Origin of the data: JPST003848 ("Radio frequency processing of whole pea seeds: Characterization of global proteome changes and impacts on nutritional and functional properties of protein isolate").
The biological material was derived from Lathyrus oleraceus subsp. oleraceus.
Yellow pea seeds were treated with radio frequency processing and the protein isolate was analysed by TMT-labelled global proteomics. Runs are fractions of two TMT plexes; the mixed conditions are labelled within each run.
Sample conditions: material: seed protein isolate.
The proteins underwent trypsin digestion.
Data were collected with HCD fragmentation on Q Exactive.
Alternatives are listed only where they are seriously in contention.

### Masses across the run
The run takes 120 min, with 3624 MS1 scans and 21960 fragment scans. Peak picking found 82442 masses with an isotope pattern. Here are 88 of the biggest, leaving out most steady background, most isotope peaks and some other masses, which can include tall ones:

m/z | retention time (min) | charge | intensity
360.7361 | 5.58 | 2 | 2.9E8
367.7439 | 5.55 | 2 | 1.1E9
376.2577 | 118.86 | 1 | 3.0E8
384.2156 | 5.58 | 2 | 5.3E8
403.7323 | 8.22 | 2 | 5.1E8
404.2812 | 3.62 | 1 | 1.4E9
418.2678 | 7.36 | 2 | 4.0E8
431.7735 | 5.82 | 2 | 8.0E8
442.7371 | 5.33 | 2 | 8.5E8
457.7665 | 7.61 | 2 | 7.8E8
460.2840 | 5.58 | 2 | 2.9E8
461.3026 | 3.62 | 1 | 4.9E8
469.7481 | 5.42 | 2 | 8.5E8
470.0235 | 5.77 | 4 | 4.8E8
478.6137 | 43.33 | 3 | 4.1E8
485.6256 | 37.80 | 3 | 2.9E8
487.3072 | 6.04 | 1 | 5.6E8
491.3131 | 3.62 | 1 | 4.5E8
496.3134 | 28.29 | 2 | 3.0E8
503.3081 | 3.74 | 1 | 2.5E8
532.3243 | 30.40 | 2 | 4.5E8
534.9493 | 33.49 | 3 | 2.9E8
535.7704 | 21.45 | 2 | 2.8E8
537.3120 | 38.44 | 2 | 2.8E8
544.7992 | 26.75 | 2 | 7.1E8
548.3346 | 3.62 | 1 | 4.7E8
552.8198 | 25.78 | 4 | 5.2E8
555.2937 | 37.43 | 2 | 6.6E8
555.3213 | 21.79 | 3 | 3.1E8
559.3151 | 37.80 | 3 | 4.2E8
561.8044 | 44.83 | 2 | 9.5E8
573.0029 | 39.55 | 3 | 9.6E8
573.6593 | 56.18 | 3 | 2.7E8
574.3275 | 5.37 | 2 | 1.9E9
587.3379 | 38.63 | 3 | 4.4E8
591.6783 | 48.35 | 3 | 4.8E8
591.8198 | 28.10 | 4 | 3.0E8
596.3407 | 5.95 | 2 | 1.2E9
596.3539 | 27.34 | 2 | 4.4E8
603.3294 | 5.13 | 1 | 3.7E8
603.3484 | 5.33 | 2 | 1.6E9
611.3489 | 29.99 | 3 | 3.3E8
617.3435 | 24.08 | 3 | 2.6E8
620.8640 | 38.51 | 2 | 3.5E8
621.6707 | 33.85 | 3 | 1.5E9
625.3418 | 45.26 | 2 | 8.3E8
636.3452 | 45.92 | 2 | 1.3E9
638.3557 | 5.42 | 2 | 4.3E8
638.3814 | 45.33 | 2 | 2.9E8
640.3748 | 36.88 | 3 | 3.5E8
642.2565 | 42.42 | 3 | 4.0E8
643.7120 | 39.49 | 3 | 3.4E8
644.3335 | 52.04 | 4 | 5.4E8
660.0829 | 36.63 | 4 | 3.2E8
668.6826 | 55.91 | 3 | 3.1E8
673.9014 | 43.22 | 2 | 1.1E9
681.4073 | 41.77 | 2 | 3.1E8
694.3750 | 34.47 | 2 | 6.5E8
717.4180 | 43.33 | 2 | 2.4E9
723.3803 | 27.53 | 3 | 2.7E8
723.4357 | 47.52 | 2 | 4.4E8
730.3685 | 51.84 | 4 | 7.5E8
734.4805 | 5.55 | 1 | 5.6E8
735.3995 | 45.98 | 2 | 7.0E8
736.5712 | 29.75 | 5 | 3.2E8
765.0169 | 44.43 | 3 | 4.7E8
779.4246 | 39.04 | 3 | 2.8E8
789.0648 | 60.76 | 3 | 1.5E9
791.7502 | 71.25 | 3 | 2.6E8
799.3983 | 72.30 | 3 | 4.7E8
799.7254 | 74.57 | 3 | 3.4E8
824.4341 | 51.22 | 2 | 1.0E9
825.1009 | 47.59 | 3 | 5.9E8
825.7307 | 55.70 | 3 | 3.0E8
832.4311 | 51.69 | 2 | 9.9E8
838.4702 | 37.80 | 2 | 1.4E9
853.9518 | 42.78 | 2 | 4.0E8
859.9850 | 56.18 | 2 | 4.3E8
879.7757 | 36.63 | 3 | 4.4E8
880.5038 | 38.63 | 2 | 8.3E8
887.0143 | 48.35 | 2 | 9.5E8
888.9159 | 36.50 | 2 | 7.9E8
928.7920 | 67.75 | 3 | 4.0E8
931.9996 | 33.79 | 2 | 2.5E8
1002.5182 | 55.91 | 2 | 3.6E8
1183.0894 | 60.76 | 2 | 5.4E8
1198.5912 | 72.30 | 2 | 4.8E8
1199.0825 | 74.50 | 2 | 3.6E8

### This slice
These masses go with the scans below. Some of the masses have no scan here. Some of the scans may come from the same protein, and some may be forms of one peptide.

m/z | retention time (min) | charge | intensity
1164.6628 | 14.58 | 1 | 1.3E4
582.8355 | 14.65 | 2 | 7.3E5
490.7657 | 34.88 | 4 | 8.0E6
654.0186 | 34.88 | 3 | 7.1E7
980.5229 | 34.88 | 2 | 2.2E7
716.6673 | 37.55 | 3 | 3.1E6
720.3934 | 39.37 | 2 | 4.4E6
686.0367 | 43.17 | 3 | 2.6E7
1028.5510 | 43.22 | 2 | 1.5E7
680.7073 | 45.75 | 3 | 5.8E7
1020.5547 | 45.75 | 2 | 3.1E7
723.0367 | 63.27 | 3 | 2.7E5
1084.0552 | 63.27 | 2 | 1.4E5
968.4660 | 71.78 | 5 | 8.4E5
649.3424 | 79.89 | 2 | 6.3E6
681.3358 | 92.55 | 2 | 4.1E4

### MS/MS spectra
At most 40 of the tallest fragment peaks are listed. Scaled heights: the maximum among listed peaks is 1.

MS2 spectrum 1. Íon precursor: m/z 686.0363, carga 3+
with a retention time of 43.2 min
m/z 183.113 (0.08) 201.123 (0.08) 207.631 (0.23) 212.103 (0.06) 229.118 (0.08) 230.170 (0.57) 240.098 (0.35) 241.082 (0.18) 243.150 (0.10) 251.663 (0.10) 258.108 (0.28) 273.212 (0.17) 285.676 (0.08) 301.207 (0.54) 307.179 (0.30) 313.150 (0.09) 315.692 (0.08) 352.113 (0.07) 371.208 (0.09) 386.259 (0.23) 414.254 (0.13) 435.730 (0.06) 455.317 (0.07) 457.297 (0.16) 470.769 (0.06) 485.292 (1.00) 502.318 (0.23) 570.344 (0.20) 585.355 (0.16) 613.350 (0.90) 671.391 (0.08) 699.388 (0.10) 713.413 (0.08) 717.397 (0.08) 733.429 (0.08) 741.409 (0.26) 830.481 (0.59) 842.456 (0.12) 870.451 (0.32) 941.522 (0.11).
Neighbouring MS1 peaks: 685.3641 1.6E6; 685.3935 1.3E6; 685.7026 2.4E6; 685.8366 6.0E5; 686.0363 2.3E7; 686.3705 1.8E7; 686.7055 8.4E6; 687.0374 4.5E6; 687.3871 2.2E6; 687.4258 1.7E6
Best match: (+229.16)-AP(+15.99)AQQEVEQPK(+229.16)DEL
ID confidence: probable
Labelled peaks: 485.292 -> b(3)+, 613.350 -> b(4)+, 830.481 -> y(5)+, 230.170 -> intact tag, 301.207 -> b(1)+, 240.098 -> internal QE-H2O, 870.451 -> b(6)+, 258.108 -> internal QE, 741.409 -> b(5)+, 386.259 -> a(2)+, 570.344 -> internal PK(+229.16)D, 273.212 -> a(1)+, 457.297 -> a(3)+, 585.355 -> a(4)+, 414.254 -> b(2)+, 842.456 -> a(6)+, 941.522 -> y(6)-NH3+, 699.388 -> internal PK(+229.16)DE, 313.150 -> internal P(+15.99)AQ, 733.429 -> y(4)+, 713.413 -> a(5)+, 201.123 -> internal EV-CO, 229.118 -> internal EV, 455.317 -> internal PK(+229.16), 470.769 -> y(6)-H2O++

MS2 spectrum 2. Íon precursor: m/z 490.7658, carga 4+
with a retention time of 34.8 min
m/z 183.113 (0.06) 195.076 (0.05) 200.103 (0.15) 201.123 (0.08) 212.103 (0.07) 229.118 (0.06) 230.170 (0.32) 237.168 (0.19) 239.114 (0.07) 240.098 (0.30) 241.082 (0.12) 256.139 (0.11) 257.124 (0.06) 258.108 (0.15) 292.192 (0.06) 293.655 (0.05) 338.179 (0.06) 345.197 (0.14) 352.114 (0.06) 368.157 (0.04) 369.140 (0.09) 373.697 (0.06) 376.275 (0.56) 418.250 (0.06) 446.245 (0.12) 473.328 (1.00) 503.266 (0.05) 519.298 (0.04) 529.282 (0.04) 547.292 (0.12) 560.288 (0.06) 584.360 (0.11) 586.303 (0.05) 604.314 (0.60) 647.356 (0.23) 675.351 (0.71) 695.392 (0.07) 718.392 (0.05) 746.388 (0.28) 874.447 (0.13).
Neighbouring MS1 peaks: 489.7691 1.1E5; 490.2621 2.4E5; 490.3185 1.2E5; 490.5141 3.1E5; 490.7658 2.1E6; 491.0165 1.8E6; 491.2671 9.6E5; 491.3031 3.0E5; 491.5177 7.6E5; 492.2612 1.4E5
Best match: (+229.16)-DTTGAAQQEVEQPK(+229.16)
ID confidence: secure
Labelled peaks: 473.328 -> y(2)+, 675.351 -> b(5)+, 604.314 -> b(4)+, 376.275 -> y(1)+, 230.170 -> intact tag, 240.098 -> internal QE-H2O, 746.388 -> b(6)+, 647.356 -> a(5)+, 237.168 -> y(2)++, 258.108 -> internal QE, 200.103 -> internal AQ, 345.197 -> b(1)+, 874.447 -> b(7)+, 547.292 -> b(3)+, 446.245 -> b(2)+, 584.360 -> y(3)-NH3+, 201.123 -> internal EV-CO, 418.250 -> a(2)+, 229.118 -> internal EV, 257.124 -> internal QQ, 586.303 -> b(4)-H2O+, 718.392 -> a(6)+, 529.282 -> b(3)-H2O+, 519.298 -> a(3)+

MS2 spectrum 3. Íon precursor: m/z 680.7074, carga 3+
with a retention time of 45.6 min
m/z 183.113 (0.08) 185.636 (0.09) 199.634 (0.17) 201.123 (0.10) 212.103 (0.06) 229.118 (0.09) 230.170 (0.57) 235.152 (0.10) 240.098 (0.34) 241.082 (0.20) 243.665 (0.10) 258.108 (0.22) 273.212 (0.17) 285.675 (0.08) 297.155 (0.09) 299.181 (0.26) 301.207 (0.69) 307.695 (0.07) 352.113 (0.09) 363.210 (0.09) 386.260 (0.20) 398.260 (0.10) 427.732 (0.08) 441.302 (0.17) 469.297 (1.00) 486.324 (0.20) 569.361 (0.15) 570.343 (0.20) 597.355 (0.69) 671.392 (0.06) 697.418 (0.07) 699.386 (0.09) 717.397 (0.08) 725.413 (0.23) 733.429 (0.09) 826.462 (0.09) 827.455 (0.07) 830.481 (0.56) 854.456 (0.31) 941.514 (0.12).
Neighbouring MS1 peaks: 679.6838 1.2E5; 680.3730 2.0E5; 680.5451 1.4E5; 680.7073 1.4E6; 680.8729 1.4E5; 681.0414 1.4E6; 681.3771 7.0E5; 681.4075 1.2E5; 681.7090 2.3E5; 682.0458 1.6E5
Relative to scan 1, the neutral mass is about 15.99 Da lighter. Recurring here: that scan's b(1)+, y(4)+ and y(5)+. Moved by the same mass: scan 1's b(2)+ to 398.260, b(3)+ to 469.297, b(4)+ to 597.355, b(5)+ to 725.413, b(6)+ to 854.456.
Best match: (+229.16)-APAQQEVEQPK(+229.16)DEL
ID confidence: secure
Labelled peaks: 469.297 -> b(3)+, 597.355 -> b(4)+, 301.207 -> b(1)+, 230.170 -> intact tag, 830.481 -> y(5)+, 240.098 -> internal QE-H2O, 854.456 -> b(6)+, 725.413 -> b(5)+, 258.108 -> internal QE, 570.343 -> internal PK(+229.16)D, 273.212 -> a(1)+, 441.302 -> a(3)+, 569.361 -> a(4)+, 941.514 -> y(6)-NH3+, 201.123 -> internal EV-CO, 398.260 -> b(2)+, 699.386 -> internal PK(+229.16)DE, 733.429 -> y(4)+, 229.118 -> internal EV, 826.462 -> a(6)+, 297.155 -> internal PAQ, 697.418 -> a(5)+

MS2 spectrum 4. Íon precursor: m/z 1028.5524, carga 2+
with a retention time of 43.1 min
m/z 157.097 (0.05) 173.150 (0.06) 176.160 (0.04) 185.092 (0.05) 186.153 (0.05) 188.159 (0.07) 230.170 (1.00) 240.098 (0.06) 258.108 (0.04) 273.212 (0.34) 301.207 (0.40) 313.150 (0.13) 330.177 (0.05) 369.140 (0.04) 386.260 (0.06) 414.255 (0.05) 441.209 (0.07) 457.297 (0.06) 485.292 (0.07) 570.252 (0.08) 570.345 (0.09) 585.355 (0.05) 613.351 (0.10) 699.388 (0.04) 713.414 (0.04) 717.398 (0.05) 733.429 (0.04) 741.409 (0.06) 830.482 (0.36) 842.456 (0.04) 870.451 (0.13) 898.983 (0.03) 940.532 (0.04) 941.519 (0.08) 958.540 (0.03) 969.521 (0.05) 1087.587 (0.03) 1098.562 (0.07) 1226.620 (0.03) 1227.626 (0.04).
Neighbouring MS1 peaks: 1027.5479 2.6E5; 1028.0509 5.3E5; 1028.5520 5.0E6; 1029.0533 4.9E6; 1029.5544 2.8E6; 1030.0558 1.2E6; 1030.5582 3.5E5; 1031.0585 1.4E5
The same neutral mass as scan 1, at another charge and at about the same time. Recurring here: that scan's b(1)+, b(2)+, b(3)+, b(4)+, b(5)+, b(6)+, y(4)+ and y(5)+.
Best match: (+229.16)-AP(+15.99)AQQEVEQPK(+229.16)DEL
ID confidence: probable
Labelled peaks: 230.170 -> intact tag, 301.207 -> b(1)+, 830.482 -> y(5)+, 273.212 -> a(1)+, 870.451 -> b(6)+, 313.150 -> internal P(+15.99)AQ, 613.351 -> b(4)+, 570.345 -> internal PK(+229.16)D, 570.252 -> internal P(+15.99)AQQE, 941.519 -> y(6)-NH3+, 485.292 -> b(3)+, 1098.562 -> b(8)+, 441.209 -> internal P(+15.99)AQQ, 386.260 -> a(2)+, 741.409 -> b(5)+, 240.098 -> internal QE-H2O, 457.297 -> a(3)+, 157.097 -> internal P(+15.99)A-CO, 969.521 -> b(7)+, 185.092 -> internal P(+15.99)A, 585.355 -> a(4)+, 414.255 -> b(2)+, 842.456 -> a(6)+, 733.429 -> y(4)+, 1227.626 -> b(9)+ isotope, 258.108 -> internal QE, 699.388 -> internal PK(+229.16)DE, 713.414 -> a(5)+, 940.532 -> y(6)-H2O+, 1087.587 -> y(7)+, 958.540 -> y(6)+, 1226.620 -> b(9)+

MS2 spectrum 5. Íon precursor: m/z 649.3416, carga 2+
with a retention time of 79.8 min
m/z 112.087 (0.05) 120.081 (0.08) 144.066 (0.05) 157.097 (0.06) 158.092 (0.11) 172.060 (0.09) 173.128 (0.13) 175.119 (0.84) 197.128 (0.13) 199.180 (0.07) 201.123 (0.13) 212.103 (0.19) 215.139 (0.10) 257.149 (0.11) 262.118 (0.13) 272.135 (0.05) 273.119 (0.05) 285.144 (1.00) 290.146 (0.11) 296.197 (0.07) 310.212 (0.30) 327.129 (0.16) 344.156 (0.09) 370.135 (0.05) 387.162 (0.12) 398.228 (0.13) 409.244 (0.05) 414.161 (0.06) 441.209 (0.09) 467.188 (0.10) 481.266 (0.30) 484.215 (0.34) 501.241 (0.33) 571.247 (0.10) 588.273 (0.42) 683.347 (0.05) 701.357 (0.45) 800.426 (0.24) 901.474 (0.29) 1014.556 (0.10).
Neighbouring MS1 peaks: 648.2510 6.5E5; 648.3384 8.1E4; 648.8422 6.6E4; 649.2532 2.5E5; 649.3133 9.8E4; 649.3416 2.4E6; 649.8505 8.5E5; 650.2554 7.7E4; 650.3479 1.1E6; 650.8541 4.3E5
Best match: unidentified

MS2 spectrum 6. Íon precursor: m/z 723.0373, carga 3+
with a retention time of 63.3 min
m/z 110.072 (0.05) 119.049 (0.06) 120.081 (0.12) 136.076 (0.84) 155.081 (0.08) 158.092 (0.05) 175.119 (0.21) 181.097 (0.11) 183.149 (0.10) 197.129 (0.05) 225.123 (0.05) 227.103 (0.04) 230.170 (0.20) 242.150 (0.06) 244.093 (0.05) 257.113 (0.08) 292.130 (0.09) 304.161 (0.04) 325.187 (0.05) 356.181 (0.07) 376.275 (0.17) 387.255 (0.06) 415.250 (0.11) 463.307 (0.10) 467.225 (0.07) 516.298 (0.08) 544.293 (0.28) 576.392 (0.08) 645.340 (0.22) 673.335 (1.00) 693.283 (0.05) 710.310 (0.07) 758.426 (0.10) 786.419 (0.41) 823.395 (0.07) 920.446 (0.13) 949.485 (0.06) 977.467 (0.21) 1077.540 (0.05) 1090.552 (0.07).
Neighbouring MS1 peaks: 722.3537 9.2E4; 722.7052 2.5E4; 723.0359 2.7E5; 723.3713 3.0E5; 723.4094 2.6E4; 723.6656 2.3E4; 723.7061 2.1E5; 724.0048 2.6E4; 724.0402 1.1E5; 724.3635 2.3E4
Best match: (+229.16)-GGAEEIYQLGPLNEYER
ID confidence: secure
Labelled peaks: 673.335 -> b(5)+, 136.076 -> immonium Y, 786.419 -> b(6)+, 544.293 -> b(4)+, 645.340 -> a(5)+, 977.467 -> y(8)+, 175.119 -> y(1)+, 230.170 -> intact tag, 920.446 -> y(7)+, 415.250 -> b(3)+, 758.426 -> a(6)+, 292.130 -> internal YQ, 516.298 -> a(4)+, 155.081 -> internal GP, 710.310 -> y(5)+, 1090.552 -> y(9)+, 467.225 -> y(3)+, 823.395 -> y(6)+, 242.150 -> internal QL, 387.255 -> a(3)+, 949.485 -> b(7)+, 325.187 -> internal PLN, 244.093 -> internal NE, 158.092 -> y(1)-NH3+, 693.283 -> y(5)-NH3+, 1077.540 -> b(8)+, 304.161 -> y(2)+

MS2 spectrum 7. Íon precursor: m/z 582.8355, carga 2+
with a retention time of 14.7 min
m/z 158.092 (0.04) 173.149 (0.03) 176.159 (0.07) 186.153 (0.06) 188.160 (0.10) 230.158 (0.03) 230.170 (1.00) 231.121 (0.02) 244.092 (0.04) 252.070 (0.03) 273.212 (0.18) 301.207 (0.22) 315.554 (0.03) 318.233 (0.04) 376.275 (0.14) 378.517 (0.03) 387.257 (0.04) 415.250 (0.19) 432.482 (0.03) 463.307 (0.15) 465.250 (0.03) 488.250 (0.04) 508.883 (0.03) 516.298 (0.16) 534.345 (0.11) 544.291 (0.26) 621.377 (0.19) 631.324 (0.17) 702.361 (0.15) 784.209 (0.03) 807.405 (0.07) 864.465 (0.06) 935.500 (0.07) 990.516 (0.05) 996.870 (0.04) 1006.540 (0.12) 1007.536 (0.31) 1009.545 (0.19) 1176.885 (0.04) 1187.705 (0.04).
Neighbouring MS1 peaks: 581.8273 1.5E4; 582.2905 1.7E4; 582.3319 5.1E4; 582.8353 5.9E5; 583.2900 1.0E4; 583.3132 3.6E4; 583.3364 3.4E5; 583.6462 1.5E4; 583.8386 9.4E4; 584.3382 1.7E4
Best match: (+229.16)-ANESASK(+229.16)
ID confidence: secure
Labelled peaks: 230.170 -> intact tag, 544.291 -> b(3)+, 301.207 -> b(1)+, 415.250 -> b(2)+, 621.377 -> y(4)+, 273.212 -> a(1)+, 631.324 -> b(4)+, 516.298 -> a(3)+, 702.361 -> b(5)+, 463.307 -> y(2)+, 376.275 -> y(1)+, 534.345 -> y(3)+, 864.465 -> y(6)+, 387.257 -> a(2)+, 244.092 -> internal NE

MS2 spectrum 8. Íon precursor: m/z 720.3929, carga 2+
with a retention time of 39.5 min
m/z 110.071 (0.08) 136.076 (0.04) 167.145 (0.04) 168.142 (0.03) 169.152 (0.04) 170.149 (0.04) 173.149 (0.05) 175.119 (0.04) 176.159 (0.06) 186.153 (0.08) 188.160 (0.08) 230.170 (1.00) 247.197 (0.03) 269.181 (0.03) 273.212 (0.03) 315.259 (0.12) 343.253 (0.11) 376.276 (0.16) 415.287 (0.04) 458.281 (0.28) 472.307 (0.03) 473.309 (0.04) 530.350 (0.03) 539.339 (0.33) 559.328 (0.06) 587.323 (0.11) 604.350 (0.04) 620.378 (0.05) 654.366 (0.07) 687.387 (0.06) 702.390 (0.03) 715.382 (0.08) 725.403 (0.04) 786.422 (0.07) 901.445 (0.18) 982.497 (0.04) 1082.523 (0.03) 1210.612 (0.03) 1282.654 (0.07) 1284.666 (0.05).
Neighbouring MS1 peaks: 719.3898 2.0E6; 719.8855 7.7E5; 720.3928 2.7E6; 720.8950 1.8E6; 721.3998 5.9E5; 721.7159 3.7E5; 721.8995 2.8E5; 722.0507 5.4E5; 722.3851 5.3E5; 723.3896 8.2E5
Best match: (+229.16)-IDEQADYK(+229.16)
ID confidence: secure
Labelled peaks: 230.170 -> intact tag, 539.339 -> y(2)+, 458.281 -> b(2)+, 901.445 -> b(6)+, 376.276 -> y(1)+, 315.259 -> a(1)+, 587.323 -> b(3)+, 343.253 -> b(1)+, 715.382 -> b(4)+, 654.366 -> y(3)+, 786.422 -> b(5)+, 687.387 -> a(4)+, 559.328 -> a(3)+, 982.497 -> y(6)+, 725.403 -> y(4)+, 136.076 -> immonium Y

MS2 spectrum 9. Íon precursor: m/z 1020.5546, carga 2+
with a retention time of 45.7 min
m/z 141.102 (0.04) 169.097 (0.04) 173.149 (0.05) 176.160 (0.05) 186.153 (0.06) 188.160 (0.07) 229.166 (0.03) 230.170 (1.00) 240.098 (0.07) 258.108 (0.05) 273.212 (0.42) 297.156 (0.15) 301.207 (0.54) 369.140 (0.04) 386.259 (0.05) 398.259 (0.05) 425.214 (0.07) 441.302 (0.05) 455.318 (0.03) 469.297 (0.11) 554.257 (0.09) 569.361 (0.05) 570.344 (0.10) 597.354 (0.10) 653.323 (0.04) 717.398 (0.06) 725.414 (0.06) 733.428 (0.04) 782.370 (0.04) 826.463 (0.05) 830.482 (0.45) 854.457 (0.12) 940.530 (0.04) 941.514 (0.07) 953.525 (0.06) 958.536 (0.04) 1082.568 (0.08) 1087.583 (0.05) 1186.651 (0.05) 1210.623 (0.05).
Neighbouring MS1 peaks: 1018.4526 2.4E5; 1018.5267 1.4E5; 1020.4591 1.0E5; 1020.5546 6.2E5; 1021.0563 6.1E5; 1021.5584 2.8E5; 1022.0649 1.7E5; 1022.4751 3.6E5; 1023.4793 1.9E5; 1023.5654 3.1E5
Same neutral mass as scan 3, in a different charge state and at about the same time. Recurring here: scan 3's b(1)+, b(2)+, b(3)+, b(4)+, b(5)+, b(6)+, y(4)+ and y(5)+.
Best match: (+229.16)-APAQQEVEQPK(+229.16)DEL
ID confidence: secure
Labelled peaks: 230.170 -> intact tag, 301.207 -> b(1)+, 830.482 -> y(5)+, 273.212 -> a(1)+, 297.156 -> internal PAQ, 854.457 -> b(6)+, 469.297 -> b(3)+, 597.354 -> b(4)+, 570.344 -> internal PK(+229.16)D, 554.257 -> internal PAQQE, 1082.568 -> b(8)+, 425.214 -> internal PAQQ, 240.098 -> internal QE-H2O, 941.514 -> y(6)-NH3+, 725.414 -> b(5)+, 953.525 -> b(7)+, 1087.583 -> y(7)+, 441.302 -> a(3)+, 569.361 -> a(4)+, 398.259 -> b(2)+, 258.108 -> internal QE, 1210.623 -> b(9)+, 1186.651 -> y(8)+, 826.463 -> a(6)+, 958.536 -> y(6)+, 141.102 -> internal PA-CO, 169.097 -> internal PA, 733.428 -> y(4)+, 653.323 -> internal PAQQEV, 940.530 -> y(6)-H2O+, 455.318 -> internal PK(+229.16)

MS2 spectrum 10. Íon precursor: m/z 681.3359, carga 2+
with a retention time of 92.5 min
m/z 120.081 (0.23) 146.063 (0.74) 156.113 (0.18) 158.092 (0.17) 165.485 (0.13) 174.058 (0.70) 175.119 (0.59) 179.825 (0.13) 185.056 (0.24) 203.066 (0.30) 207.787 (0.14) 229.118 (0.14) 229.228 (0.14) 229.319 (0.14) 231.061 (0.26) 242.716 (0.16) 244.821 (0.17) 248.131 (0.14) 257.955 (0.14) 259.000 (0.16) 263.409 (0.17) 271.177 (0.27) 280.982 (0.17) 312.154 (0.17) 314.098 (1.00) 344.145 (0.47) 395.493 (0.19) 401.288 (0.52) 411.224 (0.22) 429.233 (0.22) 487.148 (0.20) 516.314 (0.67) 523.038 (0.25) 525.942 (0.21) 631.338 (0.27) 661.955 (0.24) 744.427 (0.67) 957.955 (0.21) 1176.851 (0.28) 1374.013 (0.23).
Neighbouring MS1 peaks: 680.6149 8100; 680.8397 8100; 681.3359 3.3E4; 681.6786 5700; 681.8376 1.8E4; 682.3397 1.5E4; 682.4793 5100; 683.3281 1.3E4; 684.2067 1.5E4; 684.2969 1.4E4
Best match: (+42.01)-MDDTLLDDIIR
ID confidence: secure
Labelled peaks: 146.063 -> a(1)+, 174.058 -> b(1)+, 744.427 -> y(6)+, 516.314 -> y(4)+, 175.119 -> y(1)+, 401.288 -> y(3)+, 344.145 -> internal LDD, 203.066 -> internal DD-CO, 271.177 -> y(2)-NH3+, 631.338 -> y(5)+, 231.061 -> internal DD, 487.148 -> b(4)-H2O+, 158.092 -> y(1)-NH3+, 229.118 -> internal LD

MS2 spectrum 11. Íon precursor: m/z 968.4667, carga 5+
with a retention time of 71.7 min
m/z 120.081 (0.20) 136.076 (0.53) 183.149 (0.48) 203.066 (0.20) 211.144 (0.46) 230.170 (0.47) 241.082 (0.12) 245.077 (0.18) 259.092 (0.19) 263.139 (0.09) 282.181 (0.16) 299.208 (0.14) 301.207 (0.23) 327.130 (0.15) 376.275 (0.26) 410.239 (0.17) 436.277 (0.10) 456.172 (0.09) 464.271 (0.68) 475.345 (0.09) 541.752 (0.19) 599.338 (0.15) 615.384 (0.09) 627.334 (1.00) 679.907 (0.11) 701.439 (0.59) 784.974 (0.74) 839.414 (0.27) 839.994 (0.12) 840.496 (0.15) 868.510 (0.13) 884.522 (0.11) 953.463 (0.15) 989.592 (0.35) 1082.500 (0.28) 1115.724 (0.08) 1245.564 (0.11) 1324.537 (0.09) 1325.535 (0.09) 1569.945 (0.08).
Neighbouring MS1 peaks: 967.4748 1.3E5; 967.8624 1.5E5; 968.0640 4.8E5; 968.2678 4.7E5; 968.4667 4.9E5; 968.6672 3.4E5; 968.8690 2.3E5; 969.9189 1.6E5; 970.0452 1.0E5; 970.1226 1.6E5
Best match: (+229.16)-AYYPDNEYSDEDDFSDSDEEEIPLAQPIENGK(+229.16)PEVK(+229.16) picked at isotope +3
ID confidence: probable
Labelled peaks: 627.334 -> b(3)+, 784.974 -> y(10)++, 464.271 -> b(2)+, 701.439 -> y(4)+, 136.076 -> immonium Y, 183.149 -> internal IP-CO, 230.170 -> intact tag, 211.144 -> internal IP, 989.592 -> y(14)++, 1082.500 -> b(7)+, 839.414 -> b(5)+, 376.275 -> y(1)+, 301.207 -> b(1)+, 203.066 -> internal SD, 120.081 -> immonium F, 259.092 -> internal EE, 245.077 -> internal DE, 410.239 -> internal PLAQ, 282.181 -> internal PLA, 599.338 -> a(3)+, 327.130 -> internal PDN, 953.463 -> b(6)+, 840.496 -> y(11)-NH3++, 868.510 -> internal PIENGK(+229.16), 839.994 -> y(11)-H2O++, 241.082 -> internal EE-H2O, 679.907 -> y(8)++, 884.522 -> y(12)++, 1245.564 -> b(8)+, 436.277 -> a(2)+, 475.345 -> y(2)+, 615.384 -> y(7)++, 456.172 -> internal PDNE, 1115.724 -> y(6)+

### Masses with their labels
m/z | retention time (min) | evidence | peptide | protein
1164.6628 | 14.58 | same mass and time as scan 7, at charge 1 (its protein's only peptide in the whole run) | (+229.16)-ANESASK(+229.16) | C2H2-type domain-containing protein (A0A9D4X1F1) (rests on one peptide)
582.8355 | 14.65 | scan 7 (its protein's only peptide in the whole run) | (+229.16)-ANESASK(+229.16) | C2H2-type domain-containing protein (A0A9D4X1F1) (rests on one peptide)
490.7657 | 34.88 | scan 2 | (+229.16)-DTTGAAQQEVEQPK(+229.16) | Protein disulfide-isomerase (A0A9D4WP68)
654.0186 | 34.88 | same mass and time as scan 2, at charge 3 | (+229.16)-DTTGAAQQEVEQPK(+229.16) | Protein disulfide-isomerase (A0A9D4WP68)
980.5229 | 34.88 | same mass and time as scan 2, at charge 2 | (+229.16)-DTTGAAQQEVEQPK(+229.16) | Protein disulfide-isomerase (A0A9D4WP68)
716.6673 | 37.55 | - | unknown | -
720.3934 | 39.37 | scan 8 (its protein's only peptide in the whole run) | (+229.16)-IDEQADYK(+229.16) | Subtilisin-like protease SBT1.3 (A0A9D5AAG4) (rests on one peptide)
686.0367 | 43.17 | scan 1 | (+229.16)-AP(+15.99)AQQEVEQPK(+229.16)DEL | Protein disulfide-isomerase (A0A9D4WP68)
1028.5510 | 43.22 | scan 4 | (+229.16)-AP(+15.99)AQQEVEQPK(+229.16)DEL | Protein disulfide-isomerase (A0A9D4WP68)
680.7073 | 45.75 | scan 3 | (+229.16)-APAQQEVEQPK(+229.16)DEL | Protein disulfide-isomerase (A0A9D4WP68)
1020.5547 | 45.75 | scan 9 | (+229.16)-APAQQEVEQPK(+229.16)DEL | Protein disulfide-isomerase (A0A9D4WP68)
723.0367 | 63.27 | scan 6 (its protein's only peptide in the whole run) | (+229.16)-GGAEEIYQLGPLNEYER | Malate dehydrogenase (A0A9D4VM74) (rests on one peptide)
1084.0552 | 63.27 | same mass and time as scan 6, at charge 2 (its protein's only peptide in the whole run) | (+229.16)-GGAEEIYQLGPLNEYER | Malate dehydrogenase (A0A9D4VM74) (rests on one peptide)
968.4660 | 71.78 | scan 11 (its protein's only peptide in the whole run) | (+229.16)-AYYPDNEYSDEDDFSDSDEEEIPLAQPIENGK(+229.16)PEVK(+229.16) picked at isotope +3 | C2H2-type domain-containing protein (A0A9D4X1F1) (rests on one peptide)
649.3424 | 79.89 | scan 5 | unknown | -
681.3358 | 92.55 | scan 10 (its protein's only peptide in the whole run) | (+42.01)-MDDTLLDDIIR | Serine/threonine-protein phosphatase (A0A9D4VIH4) (rests on one peptide)

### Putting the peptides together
- Scans 1, 2, 3, 4 and 9: 2 peptides of Protein disulfide-isomerase (KIW84_052612, A0A9D4WP68). These scans cover residues 483-510 of its 510 residues.
- Scans 7 and 11: 2 peptides of C2H2-type domain-containing protein (KIW84_057156, A0A9D4X1F1). These scans cover residues 96-131 and 225-231 of its 306 residues.